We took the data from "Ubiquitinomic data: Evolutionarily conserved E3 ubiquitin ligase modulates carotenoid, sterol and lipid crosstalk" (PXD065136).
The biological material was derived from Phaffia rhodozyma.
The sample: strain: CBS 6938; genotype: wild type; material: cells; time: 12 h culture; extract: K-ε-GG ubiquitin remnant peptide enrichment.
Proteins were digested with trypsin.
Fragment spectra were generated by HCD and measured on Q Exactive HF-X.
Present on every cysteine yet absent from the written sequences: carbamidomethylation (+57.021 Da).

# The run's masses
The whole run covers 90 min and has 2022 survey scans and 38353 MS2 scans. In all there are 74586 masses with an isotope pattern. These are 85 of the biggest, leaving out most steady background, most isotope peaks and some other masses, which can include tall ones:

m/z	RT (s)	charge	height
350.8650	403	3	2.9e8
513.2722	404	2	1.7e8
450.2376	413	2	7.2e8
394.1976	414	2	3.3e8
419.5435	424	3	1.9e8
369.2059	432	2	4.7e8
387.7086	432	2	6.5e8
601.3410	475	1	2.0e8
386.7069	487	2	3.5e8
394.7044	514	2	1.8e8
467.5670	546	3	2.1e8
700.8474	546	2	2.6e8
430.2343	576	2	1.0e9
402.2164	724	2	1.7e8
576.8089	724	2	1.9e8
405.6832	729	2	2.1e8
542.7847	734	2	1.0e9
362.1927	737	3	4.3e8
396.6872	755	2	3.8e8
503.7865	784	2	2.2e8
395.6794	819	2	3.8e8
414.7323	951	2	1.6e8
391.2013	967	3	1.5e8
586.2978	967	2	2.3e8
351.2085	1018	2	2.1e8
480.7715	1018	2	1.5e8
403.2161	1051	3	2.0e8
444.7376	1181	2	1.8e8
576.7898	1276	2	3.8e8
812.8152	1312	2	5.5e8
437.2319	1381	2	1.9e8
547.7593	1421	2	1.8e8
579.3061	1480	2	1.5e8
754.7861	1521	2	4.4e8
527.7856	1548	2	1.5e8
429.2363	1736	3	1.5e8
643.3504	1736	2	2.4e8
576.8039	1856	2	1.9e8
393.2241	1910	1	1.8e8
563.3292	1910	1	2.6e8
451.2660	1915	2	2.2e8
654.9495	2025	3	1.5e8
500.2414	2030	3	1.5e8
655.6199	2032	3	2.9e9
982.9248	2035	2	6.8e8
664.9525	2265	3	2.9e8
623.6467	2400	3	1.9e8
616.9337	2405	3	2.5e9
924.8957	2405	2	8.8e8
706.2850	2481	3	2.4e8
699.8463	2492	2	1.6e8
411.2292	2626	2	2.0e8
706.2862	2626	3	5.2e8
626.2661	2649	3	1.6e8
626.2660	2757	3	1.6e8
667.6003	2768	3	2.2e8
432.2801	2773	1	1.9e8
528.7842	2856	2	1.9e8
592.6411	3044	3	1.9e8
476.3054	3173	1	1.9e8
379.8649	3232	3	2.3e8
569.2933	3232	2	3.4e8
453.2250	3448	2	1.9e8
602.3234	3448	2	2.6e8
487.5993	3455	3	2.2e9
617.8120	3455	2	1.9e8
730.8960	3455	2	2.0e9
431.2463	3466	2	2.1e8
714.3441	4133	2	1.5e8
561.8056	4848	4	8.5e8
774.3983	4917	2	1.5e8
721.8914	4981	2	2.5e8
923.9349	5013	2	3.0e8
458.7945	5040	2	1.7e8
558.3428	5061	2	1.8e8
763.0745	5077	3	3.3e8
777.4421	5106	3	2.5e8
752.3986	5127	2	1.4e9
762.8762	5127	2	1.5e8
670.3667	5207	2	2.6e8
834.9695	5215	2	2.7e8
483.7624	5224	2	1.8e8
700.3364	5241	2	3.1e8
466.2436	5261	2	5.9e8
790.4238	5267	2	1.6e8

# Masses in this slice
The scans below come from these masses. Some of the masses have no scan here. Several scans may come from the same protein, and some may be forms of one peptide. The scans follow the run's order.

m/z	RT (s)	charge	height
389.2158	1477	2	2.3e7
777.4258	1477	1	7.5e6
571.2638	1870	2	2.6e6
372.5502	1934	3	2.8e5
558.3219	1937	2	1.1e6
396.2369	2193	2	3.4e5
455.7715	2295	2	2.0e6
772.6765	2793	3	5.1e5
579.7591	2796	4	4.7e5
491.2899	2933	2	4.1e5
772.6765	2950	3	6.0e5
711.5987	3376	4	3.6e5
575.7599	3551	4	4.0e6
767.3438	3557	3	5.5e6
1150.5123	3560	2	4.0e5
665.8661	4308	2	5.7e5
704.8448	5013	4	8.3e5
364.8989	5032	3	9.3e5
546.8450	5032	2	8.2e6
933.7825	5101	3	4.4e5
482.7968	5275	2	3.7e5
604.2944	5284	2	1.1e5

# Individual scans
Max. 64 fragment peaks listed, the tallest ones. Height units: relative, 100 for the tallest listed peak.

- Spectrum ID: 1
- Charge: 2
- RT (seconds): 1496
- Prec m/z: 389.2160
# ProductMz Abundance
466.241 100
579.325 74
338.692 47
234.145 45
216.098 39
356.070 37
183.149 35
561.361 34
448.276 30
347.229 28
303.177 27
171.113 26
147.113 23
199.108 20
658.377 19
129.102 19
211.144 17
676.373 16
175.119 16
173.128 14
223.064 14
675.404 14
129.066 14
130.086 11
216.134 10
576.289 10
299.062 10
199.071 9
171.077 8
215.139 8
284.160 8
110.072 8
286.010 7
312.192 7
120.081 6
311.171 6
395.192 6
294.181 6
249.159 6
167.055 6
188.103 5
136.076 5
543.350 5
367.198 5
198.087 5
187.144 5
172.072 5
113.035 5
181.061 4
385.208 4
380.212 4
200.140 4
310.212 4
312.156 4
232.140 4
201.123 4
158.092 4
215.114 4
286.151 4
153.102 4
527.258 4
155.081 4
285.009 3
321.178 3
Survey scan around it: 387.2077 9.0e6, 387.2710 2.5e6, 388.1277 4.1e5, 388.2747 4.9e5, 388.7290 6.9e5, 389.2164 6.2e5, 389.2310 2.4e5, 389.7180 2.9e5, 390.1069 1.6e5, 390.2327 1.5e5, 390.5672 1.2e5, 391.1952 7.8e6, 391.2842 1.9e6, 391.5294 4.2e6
Peaks accounted for: 175.12 y1 +R, 232.14 y2 +G, 303.18 y3 +A, 466.24 y4 +Y, 579.33 y5 +L, 676.37 y6 +P, 338.69 y6(2+), 199.11 b2 +TP, 312.19 b3 +L, 158.09 y1-NH3, 215.11 y2-NH3, 286.15 y3-NH3, 294.18 b3-H2O, 171.11 a2, 380.21 parent-H2O(2+), 136.08 imm(Y)
Peptide call: TPLYAGR [very strong]

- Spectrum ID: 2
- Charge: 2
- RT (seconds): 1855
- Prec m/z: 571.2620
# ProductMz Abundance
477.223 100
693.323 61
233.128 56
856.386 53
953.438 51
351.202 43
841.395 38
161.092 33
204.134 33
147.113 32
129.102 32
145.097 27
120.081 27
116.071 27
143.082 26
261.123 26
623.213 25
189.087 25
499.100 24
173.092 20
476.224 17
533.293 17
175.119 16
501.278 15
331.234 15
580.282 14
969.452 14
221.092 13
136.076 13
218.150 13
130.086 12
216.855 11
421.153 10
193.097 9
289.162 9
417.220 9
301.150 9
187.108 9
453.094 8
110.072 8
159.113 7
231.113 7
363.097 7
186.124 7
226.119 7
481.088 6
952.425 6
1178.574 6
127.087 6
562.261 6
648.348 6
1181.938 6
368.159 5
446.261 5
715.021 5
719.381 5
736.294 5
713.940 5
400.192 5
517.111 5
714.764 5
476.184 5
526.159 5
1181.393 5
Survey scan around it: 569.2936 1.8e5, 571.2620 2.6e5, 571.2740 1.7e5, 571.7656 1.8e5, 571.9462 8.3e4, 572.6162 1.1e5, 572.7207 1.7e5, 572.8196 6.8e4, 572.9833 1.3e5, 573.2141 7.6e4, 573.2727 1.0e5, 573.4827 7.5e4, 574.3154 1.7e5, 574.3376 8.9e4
Peaks accounted for: 147.11 y1 +K, 218.15 y2 +A, 331.23 y3 +I, 446.26 y4 +D, 533.29 y5 +S, 693.32 y6 +C, 856.39 y7 +Y, 953.44 y8 +P, 477.22 y8(2+), 189.09 b2 +ST, 129.10 y1-H2O, 130.09 y1-NH3, 161.09 a2, 562.26 parent-H2O(2+), 363.10 int(CSD), 421.15 int(PYC), 476.18 int(CSDI), 526.16 int(YCSD), 623.21 int(PYCSD), 736.29 int(PYCSDI), 136.08 imm(Y)
Peptide call: STPYCSDIAK [very strong]

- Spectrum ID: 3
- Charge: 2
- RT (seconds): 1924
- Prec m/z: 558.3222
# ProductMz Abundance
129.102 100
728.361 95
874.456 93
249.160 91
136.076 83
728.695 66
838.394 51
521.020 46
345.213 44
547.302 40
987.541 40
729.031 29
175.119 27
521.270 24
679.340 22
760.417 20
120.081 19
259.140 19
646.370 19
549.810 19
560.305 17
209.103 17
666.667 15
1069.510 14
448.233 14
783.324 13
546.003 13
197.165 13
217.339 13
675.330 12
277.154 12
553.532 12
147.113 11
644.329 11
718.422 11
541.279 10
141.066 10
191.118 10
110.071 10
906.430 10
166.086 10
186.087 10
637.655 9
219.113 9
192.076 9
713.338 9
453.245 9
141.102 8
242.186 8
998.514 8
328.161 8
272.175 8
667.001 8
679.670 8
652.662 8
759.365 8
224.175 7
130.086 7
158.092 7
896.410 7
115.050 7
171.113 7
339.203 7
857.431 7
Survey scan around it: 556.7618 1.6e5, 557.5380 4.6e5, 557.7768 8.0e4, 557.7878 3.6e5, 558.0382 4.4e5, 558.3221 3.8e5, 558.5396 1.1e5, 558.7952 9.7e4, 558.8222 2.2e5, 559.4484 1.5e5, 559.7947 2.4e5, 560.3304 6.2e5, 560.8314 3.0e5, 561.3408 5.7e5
Peaks accounted for: 175.12 y1 +R, 448.23 y3 +LC, 547.30 y4 +V, 646.37 y5 +V, 760.42 y6 +N, 874.46 y7 +N, 987.54 y8 +I, 242.19 b2 +KI, 158.09 y1-NH3, 857.43 y7-NH3, 224.18 b2-H2O, 339.20 b3-NH3, 453.25 b4-NH3, 549.81 parent-NH3(2+), 328.16 int(NNV)
Peptide call: KINNVVLCR [very strong]

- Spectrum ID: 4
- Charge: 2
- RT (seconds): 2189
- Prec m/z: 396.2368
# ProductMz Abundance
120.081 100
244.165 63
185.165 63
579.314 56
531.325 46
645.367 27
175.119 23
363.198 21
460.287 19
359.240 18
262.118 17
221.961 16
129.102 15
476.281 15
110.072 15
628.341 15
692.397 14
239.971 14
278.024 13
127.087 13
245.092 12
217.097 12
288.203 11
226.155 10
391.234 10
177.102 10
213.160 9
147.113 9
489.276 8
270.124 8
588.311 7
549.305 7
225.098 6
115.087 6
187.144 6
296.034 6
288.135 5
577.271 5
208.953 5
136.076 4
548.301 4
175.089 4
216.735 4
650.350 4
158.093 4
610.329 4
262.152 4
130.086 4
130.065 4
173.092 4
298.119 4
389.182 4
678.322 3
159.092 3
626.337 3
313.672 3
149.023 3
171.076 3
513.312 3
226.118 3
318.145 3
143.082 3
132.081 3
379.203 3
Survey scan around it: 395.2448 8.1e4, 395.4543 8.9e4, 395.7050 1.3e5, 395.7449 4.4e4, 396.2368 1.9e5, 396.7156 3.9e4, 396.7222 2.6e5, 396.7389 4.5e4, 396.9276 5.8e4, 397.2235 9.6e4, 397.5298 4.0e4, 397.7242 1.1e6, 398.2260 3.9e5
Peaks accounted for: 147.11 y1 +K, 244.17 y2 +P, 391.23 y3 +F, 579.31 y5 +ST, 692.40 y6 +I, 213.16 b2 +VI, 129.10 y1-H2O, 130.09 y1-NH3, 226.16 y2-H2O, 185.17 a2, 120.08 imm(F)
Peptide call: VISTFPK [very strong]

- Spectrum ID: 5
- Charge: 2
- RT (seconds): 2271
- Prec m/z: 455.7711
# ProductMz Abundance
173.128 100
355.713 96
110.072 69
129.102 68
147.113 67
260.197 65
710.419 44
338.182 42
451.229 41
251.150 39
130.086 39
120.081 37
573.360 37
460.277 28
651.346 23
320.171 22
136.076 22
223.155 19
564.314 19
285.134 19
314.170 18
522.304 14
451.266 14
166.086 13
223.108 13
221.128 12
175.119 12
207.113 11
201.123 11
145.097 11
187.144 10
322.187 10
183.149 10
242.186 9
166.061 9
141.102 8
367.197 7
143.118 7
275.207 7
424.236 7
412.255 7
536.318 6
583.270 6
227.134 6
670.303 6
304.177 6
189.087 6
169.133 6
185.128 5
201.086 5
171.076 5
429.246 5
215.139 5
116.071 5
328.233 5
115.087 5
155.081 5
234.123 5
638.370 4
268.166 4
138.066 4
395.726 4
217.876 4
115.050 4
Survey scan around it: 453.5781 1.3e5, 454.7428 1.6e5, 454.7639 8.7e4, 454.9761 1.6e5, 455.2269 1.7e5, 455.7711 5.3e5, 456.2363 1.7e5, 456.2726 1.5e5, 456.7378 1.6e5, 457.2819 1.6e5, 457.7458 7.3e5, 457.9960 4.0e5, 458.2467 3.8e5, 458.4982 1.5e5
Peaks accounted for: 147.11 y1 +K, 260.20 y2 +I, 460.28 y4 +AE, 573.36 y5 +L, 710.42 y6 +H, 355.71 y6(2+), 412.26 y7(2+) +I, 201.12 b2 +SI, 338.18 b3 +H, 451.27 b4 +L, 522.30 b5 +A, 651.35 b6 +E, 129.10 y1-H2O, 130.09 y1-NH3, 242.19 y2-H2O, 320.17 b3-H2O, 173.13 a2, 185.13 int(LA), 201.09 int(AE), 223.16 int(IH-CO), 251.15 int(IH), 314.17 int(LAE), 322.19 int(HLA), 451.23 int(HLAE), 110.07 imm(H)
Peptide call: SIHLAEIK [very strong]

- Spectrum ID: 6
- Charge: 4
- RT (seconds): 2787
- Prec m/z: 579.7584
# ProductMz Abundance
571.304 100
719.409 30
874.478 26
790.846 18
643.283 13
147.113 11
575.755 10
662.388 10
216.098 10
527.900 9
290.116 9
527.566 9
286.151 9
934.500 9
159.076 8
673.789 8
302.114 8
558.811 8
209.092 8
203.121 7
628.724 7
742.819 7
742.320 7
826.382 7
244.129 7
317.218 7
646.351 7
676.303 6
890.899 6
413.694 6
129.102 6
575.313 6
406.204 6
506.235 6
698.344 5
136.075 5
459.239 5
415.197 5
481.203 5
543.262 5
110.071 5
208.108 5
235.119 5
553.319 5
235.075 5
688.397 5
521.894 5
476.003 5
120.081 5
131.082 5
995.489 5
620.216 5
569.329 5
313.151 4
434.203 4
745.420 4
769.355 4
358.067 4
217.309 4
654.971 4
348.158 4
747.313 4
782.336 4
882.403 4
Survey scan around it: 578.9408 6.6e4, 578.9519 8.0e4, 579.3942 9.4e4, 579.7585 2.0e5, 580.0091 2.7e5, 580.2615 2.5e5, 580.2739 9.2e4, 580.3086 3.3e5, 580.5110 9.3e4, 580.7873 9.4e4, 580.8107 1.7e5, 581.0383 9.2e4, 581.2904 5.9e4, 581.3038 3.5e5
Peaks accounted for: 406.20 y4, 543.26 y5 +H, 769.36 y7 +PE, 826.38 y8 +G, 413.69 y8(2+), 506.24 y10(2+) +GQ, 673.79 y13(2+) +GYD, 742.32 y14(2+) +H, 790.85 y15(2+) +P, 527.57 y15(3+), 890.90 y17(2+) +SL, 643.28 y18(3+) +M(ox), 676.30 y19(3+) +V, 159.08 b2 +TG, 290.12 b3 +M, 782.34 y15-NH3(2+), 131.08 a2, 348.16 int(M(ox)SL), 110.07 imm(H), 136.08 imm(Y), 527.90 y15(3+) 13C, 742.82 y14(2+) 13C
Peptide call: TGMVM(ox)SLPHGYDGQGPEHSSGR [strong]; or TGM(ox)VMSLPHGYDGQGPEHSSGR [very weak]
Likely interfering peptide: QPSQGPTFGIK, 2+, precursor 580.31. Ions: 147.11 y1, 313.15 b3, 317.22 y3, 662.39 y6, 719.41 y7, 934.50 y9

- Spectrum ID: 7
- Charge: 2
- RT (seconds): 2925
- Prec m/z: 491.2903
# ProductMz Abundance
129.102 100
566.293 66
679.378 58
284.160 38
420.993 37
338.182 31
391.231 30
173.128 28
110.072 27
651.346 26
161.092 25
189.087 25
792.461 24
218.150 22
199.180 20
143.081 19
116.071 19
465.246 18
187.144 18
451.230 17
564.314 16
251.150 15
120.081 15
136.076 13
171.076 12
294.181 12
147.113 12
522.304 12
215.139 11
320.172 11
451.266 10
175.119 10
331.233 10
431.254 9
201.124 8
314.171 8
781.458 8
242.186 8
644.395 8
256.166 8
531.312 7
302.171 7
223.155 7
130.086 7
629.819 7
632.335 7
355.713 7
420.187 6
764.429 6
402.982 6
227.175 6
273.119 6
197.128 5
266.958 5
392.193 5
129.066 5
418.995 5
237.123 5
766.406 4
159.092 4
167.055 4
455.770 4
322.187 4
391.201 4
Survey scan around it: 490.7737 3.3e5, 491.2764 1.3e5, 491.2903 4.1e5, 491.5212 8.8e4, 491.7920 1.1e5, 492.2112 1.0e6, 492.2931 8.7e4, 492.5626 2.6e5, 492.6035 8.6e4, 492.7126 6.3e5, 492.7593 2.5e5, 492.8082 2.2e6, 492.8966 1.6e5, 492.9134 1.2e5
Compared with scan 5, the neutral mass is about 71.04 Da heavier. Shared peaks include that scan's b2, b3, b4, b5 and b6. Moved by the same mass: scan 5's y1 to 218.15 (y2 here), y2 to 331.23 (y3 here), y4 to 531.31 (y5 here), y5 to 644.40 (y6 here), y6 to 781.46 (y7 here).
Peaks accounted for: 218.15 y2 +KA, 331.23 y3 +I, 531.31 y5 +AE, 644.40 y6 +L, 781.46 y7 +H, 391.23 y7(2+), 201.12 b2 +SI, 338.18 b3 +H, 451.27 b4 +L, 522.30 b5 +A, 651.35 b6 +E, 764.43 b7 +I, 320.17 b3-H2O, 173.13 a2, 314.17 int(LAE), 322.19 int(HLA), 451.23 int(HLAE), 110.07 imm(H)
Peptide call: SIHLAEIKA [very strong]

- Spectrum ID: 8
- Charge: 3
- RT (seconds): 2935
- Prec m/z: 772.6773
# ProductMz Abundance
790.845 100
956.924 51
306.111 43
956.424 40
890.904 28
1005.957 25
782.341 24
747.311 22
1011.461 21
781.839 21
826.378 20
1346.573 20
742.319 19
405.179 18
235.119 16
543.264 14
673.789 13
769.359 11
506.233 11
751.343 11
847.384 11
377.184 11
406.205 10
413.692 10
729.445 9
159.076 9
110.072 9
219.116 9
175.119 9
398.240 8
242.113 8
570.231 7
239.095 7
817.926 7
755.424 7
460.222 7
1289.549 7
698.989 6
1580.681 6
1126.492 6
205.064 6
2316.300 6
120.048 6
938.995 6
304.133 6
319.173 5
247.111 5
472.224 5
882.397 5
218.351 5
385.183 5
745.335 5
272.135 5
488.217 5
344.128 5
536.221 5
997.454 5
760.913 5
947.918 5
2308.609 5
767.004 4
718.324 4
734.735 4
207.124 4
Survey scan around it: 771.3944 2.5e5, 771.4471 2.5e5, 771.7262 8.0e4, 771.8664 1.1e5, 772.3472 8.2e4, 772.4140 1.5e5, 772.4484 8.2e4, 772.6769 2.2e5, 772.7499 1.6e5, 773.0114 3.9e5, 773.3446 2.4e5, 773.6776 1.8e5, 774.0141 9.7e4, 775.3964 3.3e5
Same neutral mass as scan 6, at another charge, but 2 min later. A modification may sit on another residue here, which would move the fragments between the two sites. The peaks in common include scan 6's y7, y8, y8(2+), y10(2+), y13(2+), y14(2+), y15(2+) and y17(2+).
Peaks accounted for: 175.12 y1 +R, 319.17 y3 +SG, 406.21 y4 +S, 543.26 y5 +H, 272.14 y5(2+), 769.36 y7 +PE, 385.18 y7(2+), 826.38 y8 +G, 413.69 y8(2+), 1011.46 y10 +GQ, 506.23 y10(2+), 1126.49 y11 +D, 1289.55 y12 +Y, 1346.57 y13 +G, 673.79 y13(2+), 742.32 y14(2+) +H, 1580.68 y15 +P, 790.85 y15(2+), 847.38 y16(2+) +L, 890.90 y17(2+) +S, 956.42 y18(2+) +M, 1005.96 y19(2+) +V, 159.08 b2 +TG, 306.11 b3 +M(ox), 405.18 b4 +V, 536.22 b5 +M, 751.34 y7-H2O, 781.84 y15-H2O(2+), 882.40 y17-NH3(2+), 947.92 y18-NH3(2+), 242.11 b3-CH4SO, 472.22 b5-CH4SO, 718.32 b7-H2O, 377.18 a4, 767.00 parent-NH3(3+), 205.06 int(GM(ox)), 207.12 int(PH-CO), 219.12 int(M(ox)V-CO), 235.12 int(PH), 247.11 int(M(ox)V), 304.13 int(GM(ox)V), 570.23 int(PHGYD), 110.07 imm(H), 782.34 y15-H2O(2+) 13C, 956.92 y18(2+) 13C
Peptide call: TGM(ox)VMSLPHGYDGQGPEHSSGR [very strong]

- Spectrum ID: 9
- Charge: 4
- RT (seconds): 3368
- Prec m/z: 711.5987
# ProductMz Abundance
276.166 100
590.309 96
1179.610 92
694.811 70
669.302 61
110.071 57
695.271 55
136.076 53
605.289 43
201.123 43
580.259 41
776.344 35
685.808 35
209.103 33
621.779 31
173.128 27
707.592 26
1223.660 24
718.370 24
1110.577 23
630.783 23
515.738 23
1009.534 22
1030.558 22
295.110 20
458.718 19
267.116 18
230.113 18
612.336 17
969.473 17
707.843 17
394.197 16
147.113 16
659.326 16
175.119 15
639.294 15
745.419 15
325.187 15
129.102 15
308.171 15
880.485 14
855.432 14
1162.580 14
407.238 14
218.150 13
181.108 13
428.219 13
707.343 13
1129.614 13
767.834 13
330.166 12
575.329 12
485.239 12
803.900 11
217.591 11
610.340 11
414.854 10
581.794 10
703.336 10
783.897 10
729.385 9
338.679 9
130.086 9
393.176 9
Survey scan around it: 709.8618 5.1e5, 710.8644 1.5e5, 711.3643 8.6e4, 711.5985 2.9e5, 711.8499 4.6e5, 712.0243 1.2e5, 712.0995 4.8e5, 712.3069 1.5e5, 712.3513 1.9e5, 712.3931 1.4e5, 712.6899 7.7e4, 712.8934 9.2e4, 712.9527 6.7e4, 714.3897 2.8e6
Peaks accounted for: 147.11 y1 +K, 218.15 y2 +A, 605.29 y6, 718.37 y7 +L, 855.43 y8 +H, 428.22 y8(2+), 969.47 y9 +N, 485.24 y9(2+), 1179.61 y11 +PL, 590.31 y11(2+), 209.10 b2 +HA, 308.17 b3 +V, 407.24 b4 +V, 659.33 b6 +HD, 330.17 b6(2+), 394.20 b7(2+) +Q, 458.72 b8(2+) +E, 515.74 b9(2+) +N, 580.26 b10(2+) +E, 630.78 b11(2+) +T, 694.81 b12(2+) +Q, 776.34 b13(2+) +Y, 129.10 y1-H2O, 130.09 y1-NH3, 201.12 y2-NH3, 1162.58 y11-NH3, 581.79 y11-NH3(2+), 783.90 y14-NH3(2+), 621.78 b11-H2O(2+), 685.81 b12-H2O(2+), 767.83 b13-NH3(2+), 181.11 a2, 707.34 parent-NH3(4+), 230.11 int(TQ), 325.19 int(PLN), 393.18 int(TQY), 575.33 int(PLNHL), 110.07 imm(H), 136.08 imm(Y), 707.59 parent-NH3(4+) 13C, 707.84 parent-NH3(4+) 13C2
Peptide call: HAVVHDQENETQYIPLNHLGSDQAK [very strong]

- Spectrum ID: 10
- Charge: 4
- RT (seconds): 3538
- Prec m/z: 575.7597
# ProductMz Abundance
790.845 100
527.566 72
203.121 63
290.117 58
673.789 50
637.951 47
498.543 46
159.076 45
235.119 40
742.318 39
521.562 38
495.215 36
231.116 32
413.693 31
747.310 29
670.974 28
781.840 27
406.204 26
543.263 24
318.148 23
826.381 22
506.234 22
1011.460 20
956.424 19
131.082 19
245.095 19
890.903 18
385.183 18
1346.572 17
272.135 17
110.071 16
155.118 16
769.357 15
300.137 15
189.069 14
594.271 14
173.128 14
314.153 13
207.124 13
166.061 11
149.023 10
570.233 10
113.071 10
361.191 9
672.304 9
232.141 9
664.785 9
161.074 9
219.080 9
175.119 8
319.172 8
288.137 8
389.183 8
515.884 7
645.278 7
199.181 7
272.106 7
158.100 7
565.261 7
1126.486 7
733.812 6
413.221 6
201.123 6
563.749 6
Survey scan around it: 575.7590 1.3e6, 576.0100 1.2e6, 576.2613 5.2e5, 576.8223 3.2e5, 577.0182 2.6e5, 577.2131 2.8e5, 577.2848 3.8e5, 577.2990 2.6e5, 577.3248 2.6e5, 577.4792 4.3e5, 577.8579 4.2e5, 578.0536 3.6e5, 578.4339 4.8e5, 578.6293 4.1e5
Against scan 6, the neutral mass is about 15.99 Da lighter. Recurring here: scan 6's y5, y7, y8, y8(2+), y14(2+), y15(2+), y15(3+) and y17(2+). Moved by the same mass, divided by the ion's charge: that scan's y18(3+) to 637.95, y19(3+) to 670.97.
Peaks accounted for: 175.12 y1 +R, 232.14 y2 +G, 319.17 y3 +S, 406.20 y4 +S, 543.26 y5 +H, 272.14 y5(2+), 672.30 y6 +E, 769.36 y7 +P, 385.18 y7(2+), 826.38 y8 +G, 413.69 y8(2+), 1126.49 y11 +DGQ, 563.75 y11(2+), 742.32 y14(2+) +HGY, 495.22 y14(3+), 790.85 y15(2+) +P, 527.57 y15(3+), 565.26 y16(3+) +L, 890.90 y17(2+) +S, 594.27 y17(3+), 956.42 y18(2+) +M, 637.95 y18(3+), 670.97 y19(3+) +V, 159.08 b2 +TG, 290.12 b3 +M, 389.18 b4 +V, 733.81 y14-NH3(2+), 781.84 y15-H2O(2+), 272.11 b3-H2O, 664.79 b13-H2O(2+), 131.08 a2, 361.19 a4, 161.07 int(GM-CO), 173.13 int(SL-CO), 189.07 int(GM), 201.12 int(SL), 203.12 int(MV-CO), 207.12 int(PH-CO), 219.08 int(MS), 231.12 int(MV), 235.12 int(PH), 288.14 int(GMV), 300.14 int(VMS-H2O), 318.15 int(VMS), 570.23 int(PHGYD), 110.07 imm(H)
Peptide call: TGMVMSLPHGYDGQGPEHSSGR [very strong]

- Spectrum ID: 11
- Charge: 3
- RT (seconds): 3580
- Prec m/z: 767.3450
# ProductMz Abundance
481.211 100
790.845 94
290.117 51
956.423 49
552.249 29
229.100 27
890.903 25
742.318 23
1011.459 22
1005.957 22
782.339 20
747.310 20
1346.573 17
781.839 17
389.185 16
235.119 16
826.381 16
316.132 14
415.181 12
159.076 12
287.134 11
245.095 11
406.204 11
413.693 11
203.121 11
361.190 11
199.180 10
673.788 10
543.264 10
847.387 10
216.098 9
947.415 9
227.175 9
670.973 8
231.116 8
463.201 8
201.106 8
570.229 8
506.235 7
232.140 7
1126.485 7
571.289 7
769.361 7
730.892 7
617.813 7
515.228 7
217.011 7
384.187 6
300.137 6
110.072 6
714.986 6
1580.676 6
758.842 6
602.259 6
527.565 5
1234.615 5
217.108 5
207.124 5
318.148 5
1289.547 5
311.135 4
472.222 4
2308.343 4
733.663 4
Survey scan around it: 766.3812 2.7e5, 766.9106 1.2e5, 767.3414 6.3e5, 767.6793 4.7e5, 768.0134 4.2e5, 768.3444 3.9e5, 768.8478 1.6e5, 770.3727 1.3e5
Same neutral mass as scan 10, in a different charge state. Recurring here: that scan's y8, y8(2+), y11, y14(2+), y15(2+), y17(2+), y18(2+) and y19(3+).
Peaks accounted for: 232.14 y2 +GR, 406.20 y4 +SS, 543.26 y5 +H, 769.36 y7 +PE, 826.38 y8 +G, 413.69 y8(2+), 1126.49 y11 +DGQ, 742.32 y14(2+) +HGY, 1580.68 y15 +P, 790.85 y15(2+), 847.39 y16(2+) +L, 890.90 y17(2+) +S, 956.42 y18(2+) +M, 1005.96 y19(2+) +V, 670.97 y19(3+), 733.66 y21(3+) +GM, 159.08 b2 +TG, 290.12 b3 +M, 389.19 b4 +V, 1346.57 b13, 781.84 y15-H2O(2+), 947.42 y18-H2O(2+), 361.19 a4, 203.12 int(MV-CO), 207.12 int(PH-CO), 231.12 int(MV), 235.12 int(PH), 300.14 int(VMS-H2O), 318.15 int(VMS), 570.23 int(PHGYD), 110.07 imm(H), 782.34 y15-H2O(2+) 13C
Peptide call: TGMVMSLPHGYDGQGPEHSSGR [very strong]

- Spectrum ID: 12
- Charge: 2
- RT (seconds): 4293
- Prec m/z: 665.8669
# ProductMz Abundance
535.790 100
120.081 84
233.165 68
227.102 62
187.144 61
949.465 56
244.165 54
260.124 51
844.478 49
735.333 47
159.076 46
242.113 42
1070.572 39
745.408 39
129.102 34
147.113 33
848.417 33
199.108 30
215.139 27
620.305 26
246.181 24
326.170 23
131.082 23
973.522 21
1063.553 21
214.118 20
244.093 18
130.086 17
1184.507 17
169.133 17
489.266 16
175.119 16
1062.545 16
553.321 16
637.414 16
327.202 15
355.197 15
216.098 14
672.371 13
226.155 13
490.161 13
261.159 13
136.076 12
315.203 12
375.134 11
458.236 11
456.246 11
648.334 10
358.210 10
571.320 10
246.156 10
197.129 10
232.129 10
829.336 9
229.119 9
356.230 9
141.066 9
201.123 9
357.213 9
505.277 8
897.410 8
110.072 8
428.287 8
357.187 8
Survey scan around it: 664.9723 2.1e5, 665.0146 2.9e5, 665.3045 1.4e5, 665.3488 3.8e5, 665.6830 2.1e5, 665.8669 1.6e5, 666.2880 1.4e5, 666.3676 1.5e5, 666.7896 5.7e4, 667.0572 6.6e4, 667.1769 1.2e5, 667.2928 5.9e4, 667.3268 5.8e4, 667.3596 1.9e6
Peaks accounted for: 147.11 y1 +K, 244.17 y2 +P, 315.20 y3 +A, 428.29 y4 +I, 745.41 y7 +STE, 844.48 y8 +V, 973.52 y9 +E, 1070.57 y10 +P, 535.79 y10(2+), 261.16 b2 +FI, 358.21 b3 +P, 129.10 y1-H2O, 130.09 y1-NH3, 226.16 y2-H2O, 233.17 a2, 326.17 int(PEV), 120.08 imm(F)
Peptide call: FIPEVSTEIAPK [very strong]

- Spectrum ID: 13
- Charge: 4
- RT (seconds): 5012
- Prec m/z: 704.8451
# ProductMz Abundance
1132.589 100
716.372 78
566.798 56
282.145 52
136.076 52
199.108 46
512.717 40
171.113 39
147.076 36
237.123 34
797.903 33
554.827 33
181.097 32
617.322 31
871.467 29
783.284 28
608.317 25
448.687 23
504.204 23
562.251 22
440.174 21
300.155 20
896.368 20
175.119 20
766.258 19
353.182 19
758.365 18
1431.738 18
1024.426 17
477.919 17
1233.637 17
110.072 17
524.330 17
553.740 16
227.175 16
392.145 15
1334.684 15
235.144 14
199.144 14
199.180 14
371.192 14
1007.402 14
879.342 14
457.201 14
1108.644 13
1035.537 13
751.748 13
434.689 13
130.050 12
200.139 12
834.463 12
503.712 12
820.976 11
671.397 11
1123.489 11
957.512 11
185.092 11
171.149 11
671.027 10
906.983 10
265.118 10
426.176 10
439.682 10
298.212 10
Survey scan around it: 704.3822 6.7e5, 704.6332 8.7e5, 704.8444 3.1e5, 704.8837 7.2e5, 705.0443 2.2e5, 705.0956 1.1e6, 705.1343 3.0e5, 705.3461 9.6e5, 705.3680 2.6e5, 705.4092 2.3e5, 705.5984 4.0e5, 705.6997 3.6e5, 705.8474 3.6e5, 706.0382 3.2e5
Peaks accounted for: 175.12 y1 +R, 524.33 y4 +HVL, 671.40 y5 +F, 834.46 y6 +Y, 1035.54 y8 +SN, 1132.59 y9 +P, 566.80 y9(2+), 1233.64 y10 +T, 617.32 y10(2+), 1334.68 y11 +T, 1431.74 y12 +P, 716.37 y12(2+), 477.92 y12(3+), 797.90 y13(2+) +Y, 783.28 b6, 392.15 b6(2+), 896.37 b7 +L, 448.69 b7(2+), 1024.43 b8 +Q, 512.72 b8(2+), 1123.49 b9 +V, 562.25 b9(2+), 608.32 y10-H2O(2+), 766.26 b6-NH3, 879.34 b7-NH3, 439.68 b7-H2O(2+), 440.17 b7-NH3(2+), 1007.40 b8-NH3, 503.71 b8-H2O(2+), 504.20 b8-NH3(2+), 553.74 b9-NH3(2+), 171.11 int(PT-CO), 171.15 int(VV-CO), 181.10 int(PT-H2O), 185.09 int(PS), 199.11 int(PT), 199.14 int(VV), 282.15 int(PTT-H2O), 300.16 int(PTT), 110.07 imm(H), 136.08 imm(Y)
Peptide call: QHQDCNLQVVYPTTPSNYFHVLR [very strong]

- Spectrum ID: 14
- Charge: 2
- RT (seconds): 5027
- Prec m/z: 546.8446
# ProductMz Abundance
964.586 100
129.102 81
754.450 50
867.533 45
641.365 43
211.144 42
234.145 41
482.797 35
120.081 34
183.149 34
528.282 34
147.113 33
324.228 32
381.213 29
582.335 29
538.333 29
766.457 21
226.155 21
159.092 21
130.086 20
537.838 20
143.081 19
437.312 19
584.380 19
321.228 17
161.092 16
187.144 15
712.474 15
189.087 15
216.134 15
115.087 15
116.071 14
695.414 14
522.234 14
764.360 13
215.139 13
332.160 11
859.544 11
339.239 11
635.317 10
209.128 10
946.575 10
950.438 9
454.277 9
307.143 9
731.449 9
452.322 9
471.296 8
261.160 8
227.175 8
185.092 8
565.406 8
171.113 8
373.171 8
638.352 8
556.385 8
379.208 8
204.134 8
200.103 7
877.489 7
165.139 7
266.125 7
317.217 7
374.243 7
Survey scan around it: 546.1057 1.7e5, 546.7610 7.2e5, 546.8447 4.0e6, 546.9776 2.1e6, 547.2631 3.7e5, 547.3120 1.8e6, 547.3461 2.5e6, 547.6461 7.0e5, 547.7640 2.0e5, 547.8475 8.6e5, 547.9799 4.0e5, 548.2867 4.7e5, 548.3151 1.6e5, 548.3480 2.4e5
Peaks accounted for: 147.11 y1 +K, 234.15 y2 +S, 381.21 y3 +F, 528.28 y4 +F, 641.37 y5 +L, 754.45 y6 +I, 867.53 y7 +L, 964.59 y8 +P, 482.80 y8(2+), 226.16 b2 +KP, 339.24 b3 +L, 452.32 b4 +I, 565.41 b5 +L, 712.47 b6 +F, 859.54 b7 +F, 946.58 b8 +S, 129.10 y1-H2O, 130.09 y1-NH3, 216.13 y2-H2O, 209.13 b2-NH3, 321.23 b3-H2O, 537.84 parent-H2O(2+), 538.33 parent-NH3(2+), 183.15 int(PL-CO), 211.14 int(PL), 227.18 int(LI), 261.16 int(LF), 324.23 int(PLI), 374.24 int(ILF), 437.31 int(PLIL), 584.38 int(PLILF), 731.45 int(PLILFF), 120.08 imm(F)
Peptide call: KPLILFFSK [very strong]

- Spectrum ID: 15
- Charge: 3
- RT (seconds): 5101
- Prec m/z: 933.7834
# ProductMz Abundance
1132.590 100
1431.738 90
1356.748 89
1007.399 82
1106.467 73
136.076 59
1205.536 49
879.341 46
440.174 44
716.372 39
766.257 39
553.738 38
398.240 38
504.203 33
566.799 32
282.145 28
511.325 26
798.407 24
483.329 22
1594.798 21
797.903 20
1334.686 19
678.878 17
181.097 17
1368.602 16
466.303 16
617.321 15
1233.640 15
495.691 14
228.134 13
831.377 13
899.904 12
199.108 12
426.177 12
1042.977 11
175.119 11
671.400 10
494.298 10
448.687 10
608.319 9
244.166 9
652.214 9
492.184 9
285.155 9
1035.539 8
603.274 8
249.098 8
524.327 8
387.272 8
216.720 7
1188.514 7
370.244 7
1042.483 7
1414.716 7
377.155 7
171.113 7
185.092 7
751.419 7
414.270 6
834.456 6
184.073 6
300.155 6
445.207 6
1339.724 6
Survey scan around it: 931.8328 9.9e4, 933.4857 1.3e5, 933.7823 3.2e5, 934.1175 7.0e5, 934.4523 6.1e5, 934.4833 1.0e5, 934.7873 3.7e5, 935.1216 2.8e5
Relative to scan 13, the neutral mass is about 17.02 Da lighter. Shared peaks include scan 13's y9, y9(2+), y10, y10(2+), y11, y12, y12(2+) and y13(2+). Moved by the same mass, divided by the ion's charge: that scan's b6 to 766.26, b7 to 879.34, b7(2+) to 440.17, b8 to 1007.40, b8(2+) to 504.20.
Peaks accounted for: 175.12 y1 +R, 387.27 y3 +VL, 524.33 y4 +H, 671.40 y5 +F, 834.46 y6 +Y, 1035.54 y8 +SN, 1132.59 y9 +P, 566.80 y9(2+), 1233.64 y10 +T, 617.32 y10(2+), 1334.69 y11 +T, 1431.74 y12 +P, 716.37 y12(2+), 1594.80 y13 +Y, 797.90 y13(2+), 249.10 b2 +(pyro)-QH, 377.16 b3 +Q, 492.18 b4 +D, 652.21 b5 +C, 766.26 b6 +N, 879.34 b7 +L, 440.17 b7(2+), 1007.40 b8 +Q, 504.20 b8(2+), 1106.47 b9 +V, 553.74 b9(2+), 1205.54 b10 +V, 603.27 b10(2+), 1368.60 b11 +Y, 370.24 y3-NH3, 608.32 y10-H2O(2+), 1414.72 y12-NH3, 495.69 b8-NH3(2+), 1188.51 b10-NH3, 171.11 int(PT-CO), 181.10 int(PT-H2O), 185.09 int(PS), 199.11 int(PT), 228.13 int(NL), 282.15 int(PTT-H2O), 300.16 int(PTT), 136.08 imm(Y), 798.41 y13(2+) 13C
Peptide call: (pyro)-QHQDCNLQVVYPTTPSNYFHVLR [very strong]

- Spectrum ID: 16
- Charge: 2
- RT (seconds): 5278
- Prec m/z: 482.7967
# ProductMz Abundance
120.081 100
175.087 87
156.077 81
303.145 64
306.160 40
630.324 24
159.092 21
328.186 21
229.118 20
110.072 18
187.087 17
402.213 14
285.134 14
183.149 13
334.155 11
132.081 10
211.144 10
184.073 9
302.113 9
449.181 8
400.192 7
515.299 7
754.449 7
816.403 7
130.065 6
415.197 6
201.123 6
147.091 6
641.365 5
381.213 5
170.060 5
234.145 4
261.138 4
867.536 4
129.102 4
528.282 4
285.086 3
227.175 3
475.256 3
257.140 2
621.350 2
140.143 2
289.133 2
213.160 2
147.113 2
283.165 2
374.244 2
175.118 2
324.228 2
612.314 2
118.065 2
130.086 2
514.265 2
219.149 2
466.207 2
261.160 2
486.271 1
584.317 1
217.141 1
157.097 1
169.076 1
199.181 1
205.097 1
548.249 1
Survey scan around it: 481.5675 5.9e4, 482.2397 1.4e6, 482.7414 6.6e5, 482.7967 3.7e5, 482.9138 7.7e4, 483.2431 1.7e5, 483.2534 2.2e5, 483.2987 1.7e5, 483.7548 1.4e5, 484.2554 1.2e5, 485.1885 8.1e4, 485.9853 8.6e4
Against scan 14, the neutral mass is about 128.10 Da lighter. Recurring here: that scan's y1, y2, y3, y4, y5, y6 and y7. Shifted by that mass: that scan's b3 to 211.14 (b2 here), b4 to 324.23 (b3 here).
Peaks accounted for: 147.11 y1 +K, 234.15 y2 +S, 381.21 y3 +F, 528.28 y4 +F, 641.37 y5 +L, 754.45 y6 +I, 867.54 y7 +L, 211.14 b2 +PL, 324.23 b3 +I, 129.10 y1-H2O, 130.09 y1-NH3, 183.15 a2, 374.24 int(ILF), 120.08 imm(F)
Peptide call: PLILFFSK [strong]

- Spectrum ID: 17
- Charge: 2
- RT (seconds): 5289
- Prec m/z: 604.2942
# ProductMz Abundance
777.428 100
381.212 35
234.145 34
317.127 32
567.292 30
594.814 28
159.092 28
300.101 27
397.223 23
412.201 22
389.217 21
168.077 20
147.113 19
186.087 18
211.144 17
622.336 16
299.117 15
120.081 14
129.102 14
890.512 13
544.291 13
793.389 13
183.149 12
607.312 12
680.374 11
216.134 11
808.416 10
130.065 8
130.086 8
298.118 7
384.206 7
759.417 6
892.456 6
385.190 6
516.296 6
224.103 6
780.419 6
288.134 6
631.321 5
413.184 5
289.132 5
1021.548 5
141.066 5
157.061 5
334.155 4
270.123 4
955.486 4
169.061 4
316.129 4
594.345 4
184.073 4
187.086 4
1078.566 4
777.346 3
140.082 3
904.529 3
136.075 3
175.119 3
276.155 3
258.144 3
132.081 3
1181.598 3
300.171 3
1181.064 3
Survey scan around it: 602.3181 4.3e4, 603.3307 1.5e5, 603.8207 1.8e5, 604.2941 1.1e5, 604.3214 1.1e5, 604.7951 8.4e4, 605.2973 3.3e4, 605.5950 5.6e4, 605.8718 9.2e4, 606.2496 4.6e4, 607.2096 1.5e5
Peaks accounted for: 147.11 y1 +K, 276.16 y2 +E, 607.31 y5 +SML, 793.39 y6 +W, 892.46 y7 +V, 316.13 b2 +EW, 129.10 y1-H2O, 130.09 y1-NH3, 258.14 y2-H2O, 298.12 b2-H2O, 288.13 a2, 159.09 imm(W)
Peptide call: EWVWSMLEK [strong]
Likely interfering peptide: QGMLPLWFSK, 2+, precursor 603.82. Ions: 186.09 b2, 234.15 y2, 317.13 b3, 381.21 y3, 567.29 y4, 680.37 y5, 777.43 y6, 890.51 y7, 1021.55 y8

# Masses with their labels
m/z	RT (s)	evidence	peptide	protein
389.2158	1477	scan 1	TPLYAGR	2-oxoglutarate dehydrogenase, mitochondrial (A0A0F7SJU1)
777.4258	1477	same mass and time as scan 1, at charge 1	TPLYAGR	2-oxoglutarate dehydrogenase, mitochondrial (A0A0F7SJU1)
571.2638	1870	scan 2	STPYCSDIAK	2-oxoglutarate dehydrogenase, mitochondrial (A0A0F7SJU1)
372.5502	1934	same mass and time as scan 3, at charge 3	KINNVVLCR	2-oxoglutarate dehydrogenase, mitochondrial (A0A0F7SJU1)
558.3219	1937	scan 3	KINNVVLCR	2-oxoglutarate dehydrogenase, mitochondrial (A0A0F7SJU1)
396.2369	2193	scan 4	VISTFPK	2-oxoglutarate dehydrogenase, mitochondrial (A0A0F7SJU1)
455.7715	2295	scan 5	SIHLAEIK	2-oxoglutarate dehydrogenase, mitochondrial (A0A0F7SJU1)
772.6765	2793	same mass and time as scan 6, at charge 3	TGMVM(ox)SLPHGYDGQGPEHSSGR (site uncertain)	2-oxoglutarate dehydrogenase, mitochondrial (A0A0F7SJU1)
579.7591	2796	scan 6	TGMVM(ox)SLPHGYDGQGPEHSSGR (site uncertain)	2-oxoglutarate dehydrogenase, mitochondrial (A0A0F7SJU1)
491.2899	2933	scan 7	SIHLAEIKA	2-oxoglutarate dehydrogenase, mitochondrial (A0A0F7SJU1)
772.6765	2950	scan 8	TGM(ox)VMSLPHGYDGQGPEHSSGR	2-oxoglutarate dehydrogenase, mitochondrial (A0A0F7SJU1)
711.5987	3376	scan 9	HAVVHDQENETQYIPLNHLGSDQAK	2-oxoglutarate dehydrogenase, mitochondrial (A0A0F7SJU1)
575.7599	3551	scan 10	TGMVMSLPHGYDGQGPEHSSGR	2-oxoglutarate dehydrogenase, mitochondrial (A0A0F7SJU1)
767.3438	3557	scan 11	TGMVMSLPHGYDGQGPEHSSGR	2-oxoglutarate dehydrogenase, mitochondrial (A0A0F7SJU1)
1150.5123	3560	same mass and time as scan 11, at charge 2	TGMVMSLPHGYDGQGPEHSSGR	2-oxoglutarate dehydrogenase, mitochondrial (A0A0F7SJU1)
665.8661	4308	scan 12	FIPEVSTEIAPK	2-oxoglutarate dehydrogenase, mitochondrial (A0A0F7SJU1)
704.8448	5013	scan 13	QHQDCNLQVVYPTTPSNYFHVLR	2-oxoglutarate dehydrogenase, mitochondrial (A0A0F7SJU1)
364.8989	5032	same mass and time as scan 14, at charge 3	KPLILFFSK	2-oxoglutarate dehydrogenase, mitochondrial (A0A0F7SJU1)
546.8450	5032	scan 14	KPLILFFSK	2-oxoglutarate dehydrogenase, mitochondrial (A0A0F7SJU1)
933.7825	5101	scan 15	(pyro)-QHQDCNLQVVYPTTPSNYFHVLR	2-oxoglutarate dehydrogenase, mitochondrial (A0A0F7SJU1)
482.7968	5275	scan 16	PLILFFSK	2-oxoglutarate dehydrogenase, mitochondrial (A0A0F7SJU1)
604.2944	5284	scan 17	EWVWSMLEK	2-oxoglutarate dehydrogenase, mitochondrial (A0A0F7SJU1)

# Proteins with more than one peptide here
- Scans 1, 2, 3, 4, 5, 6, 7, 8, 9, 10, 11, 12, 13, 14, 15, 16 and 17: 13 peptides of 2-oxoglutarate dehydrogenase, mitochondrial (A0A0F7SJU1, Phaffia rhodozyma). These scans cover residues 450-459, 553-561, 613-619, 680-704, 765-786, 810-832, 841-849, 873-884, 909-917, 975-981 and 993-1001 of its 1013 residues.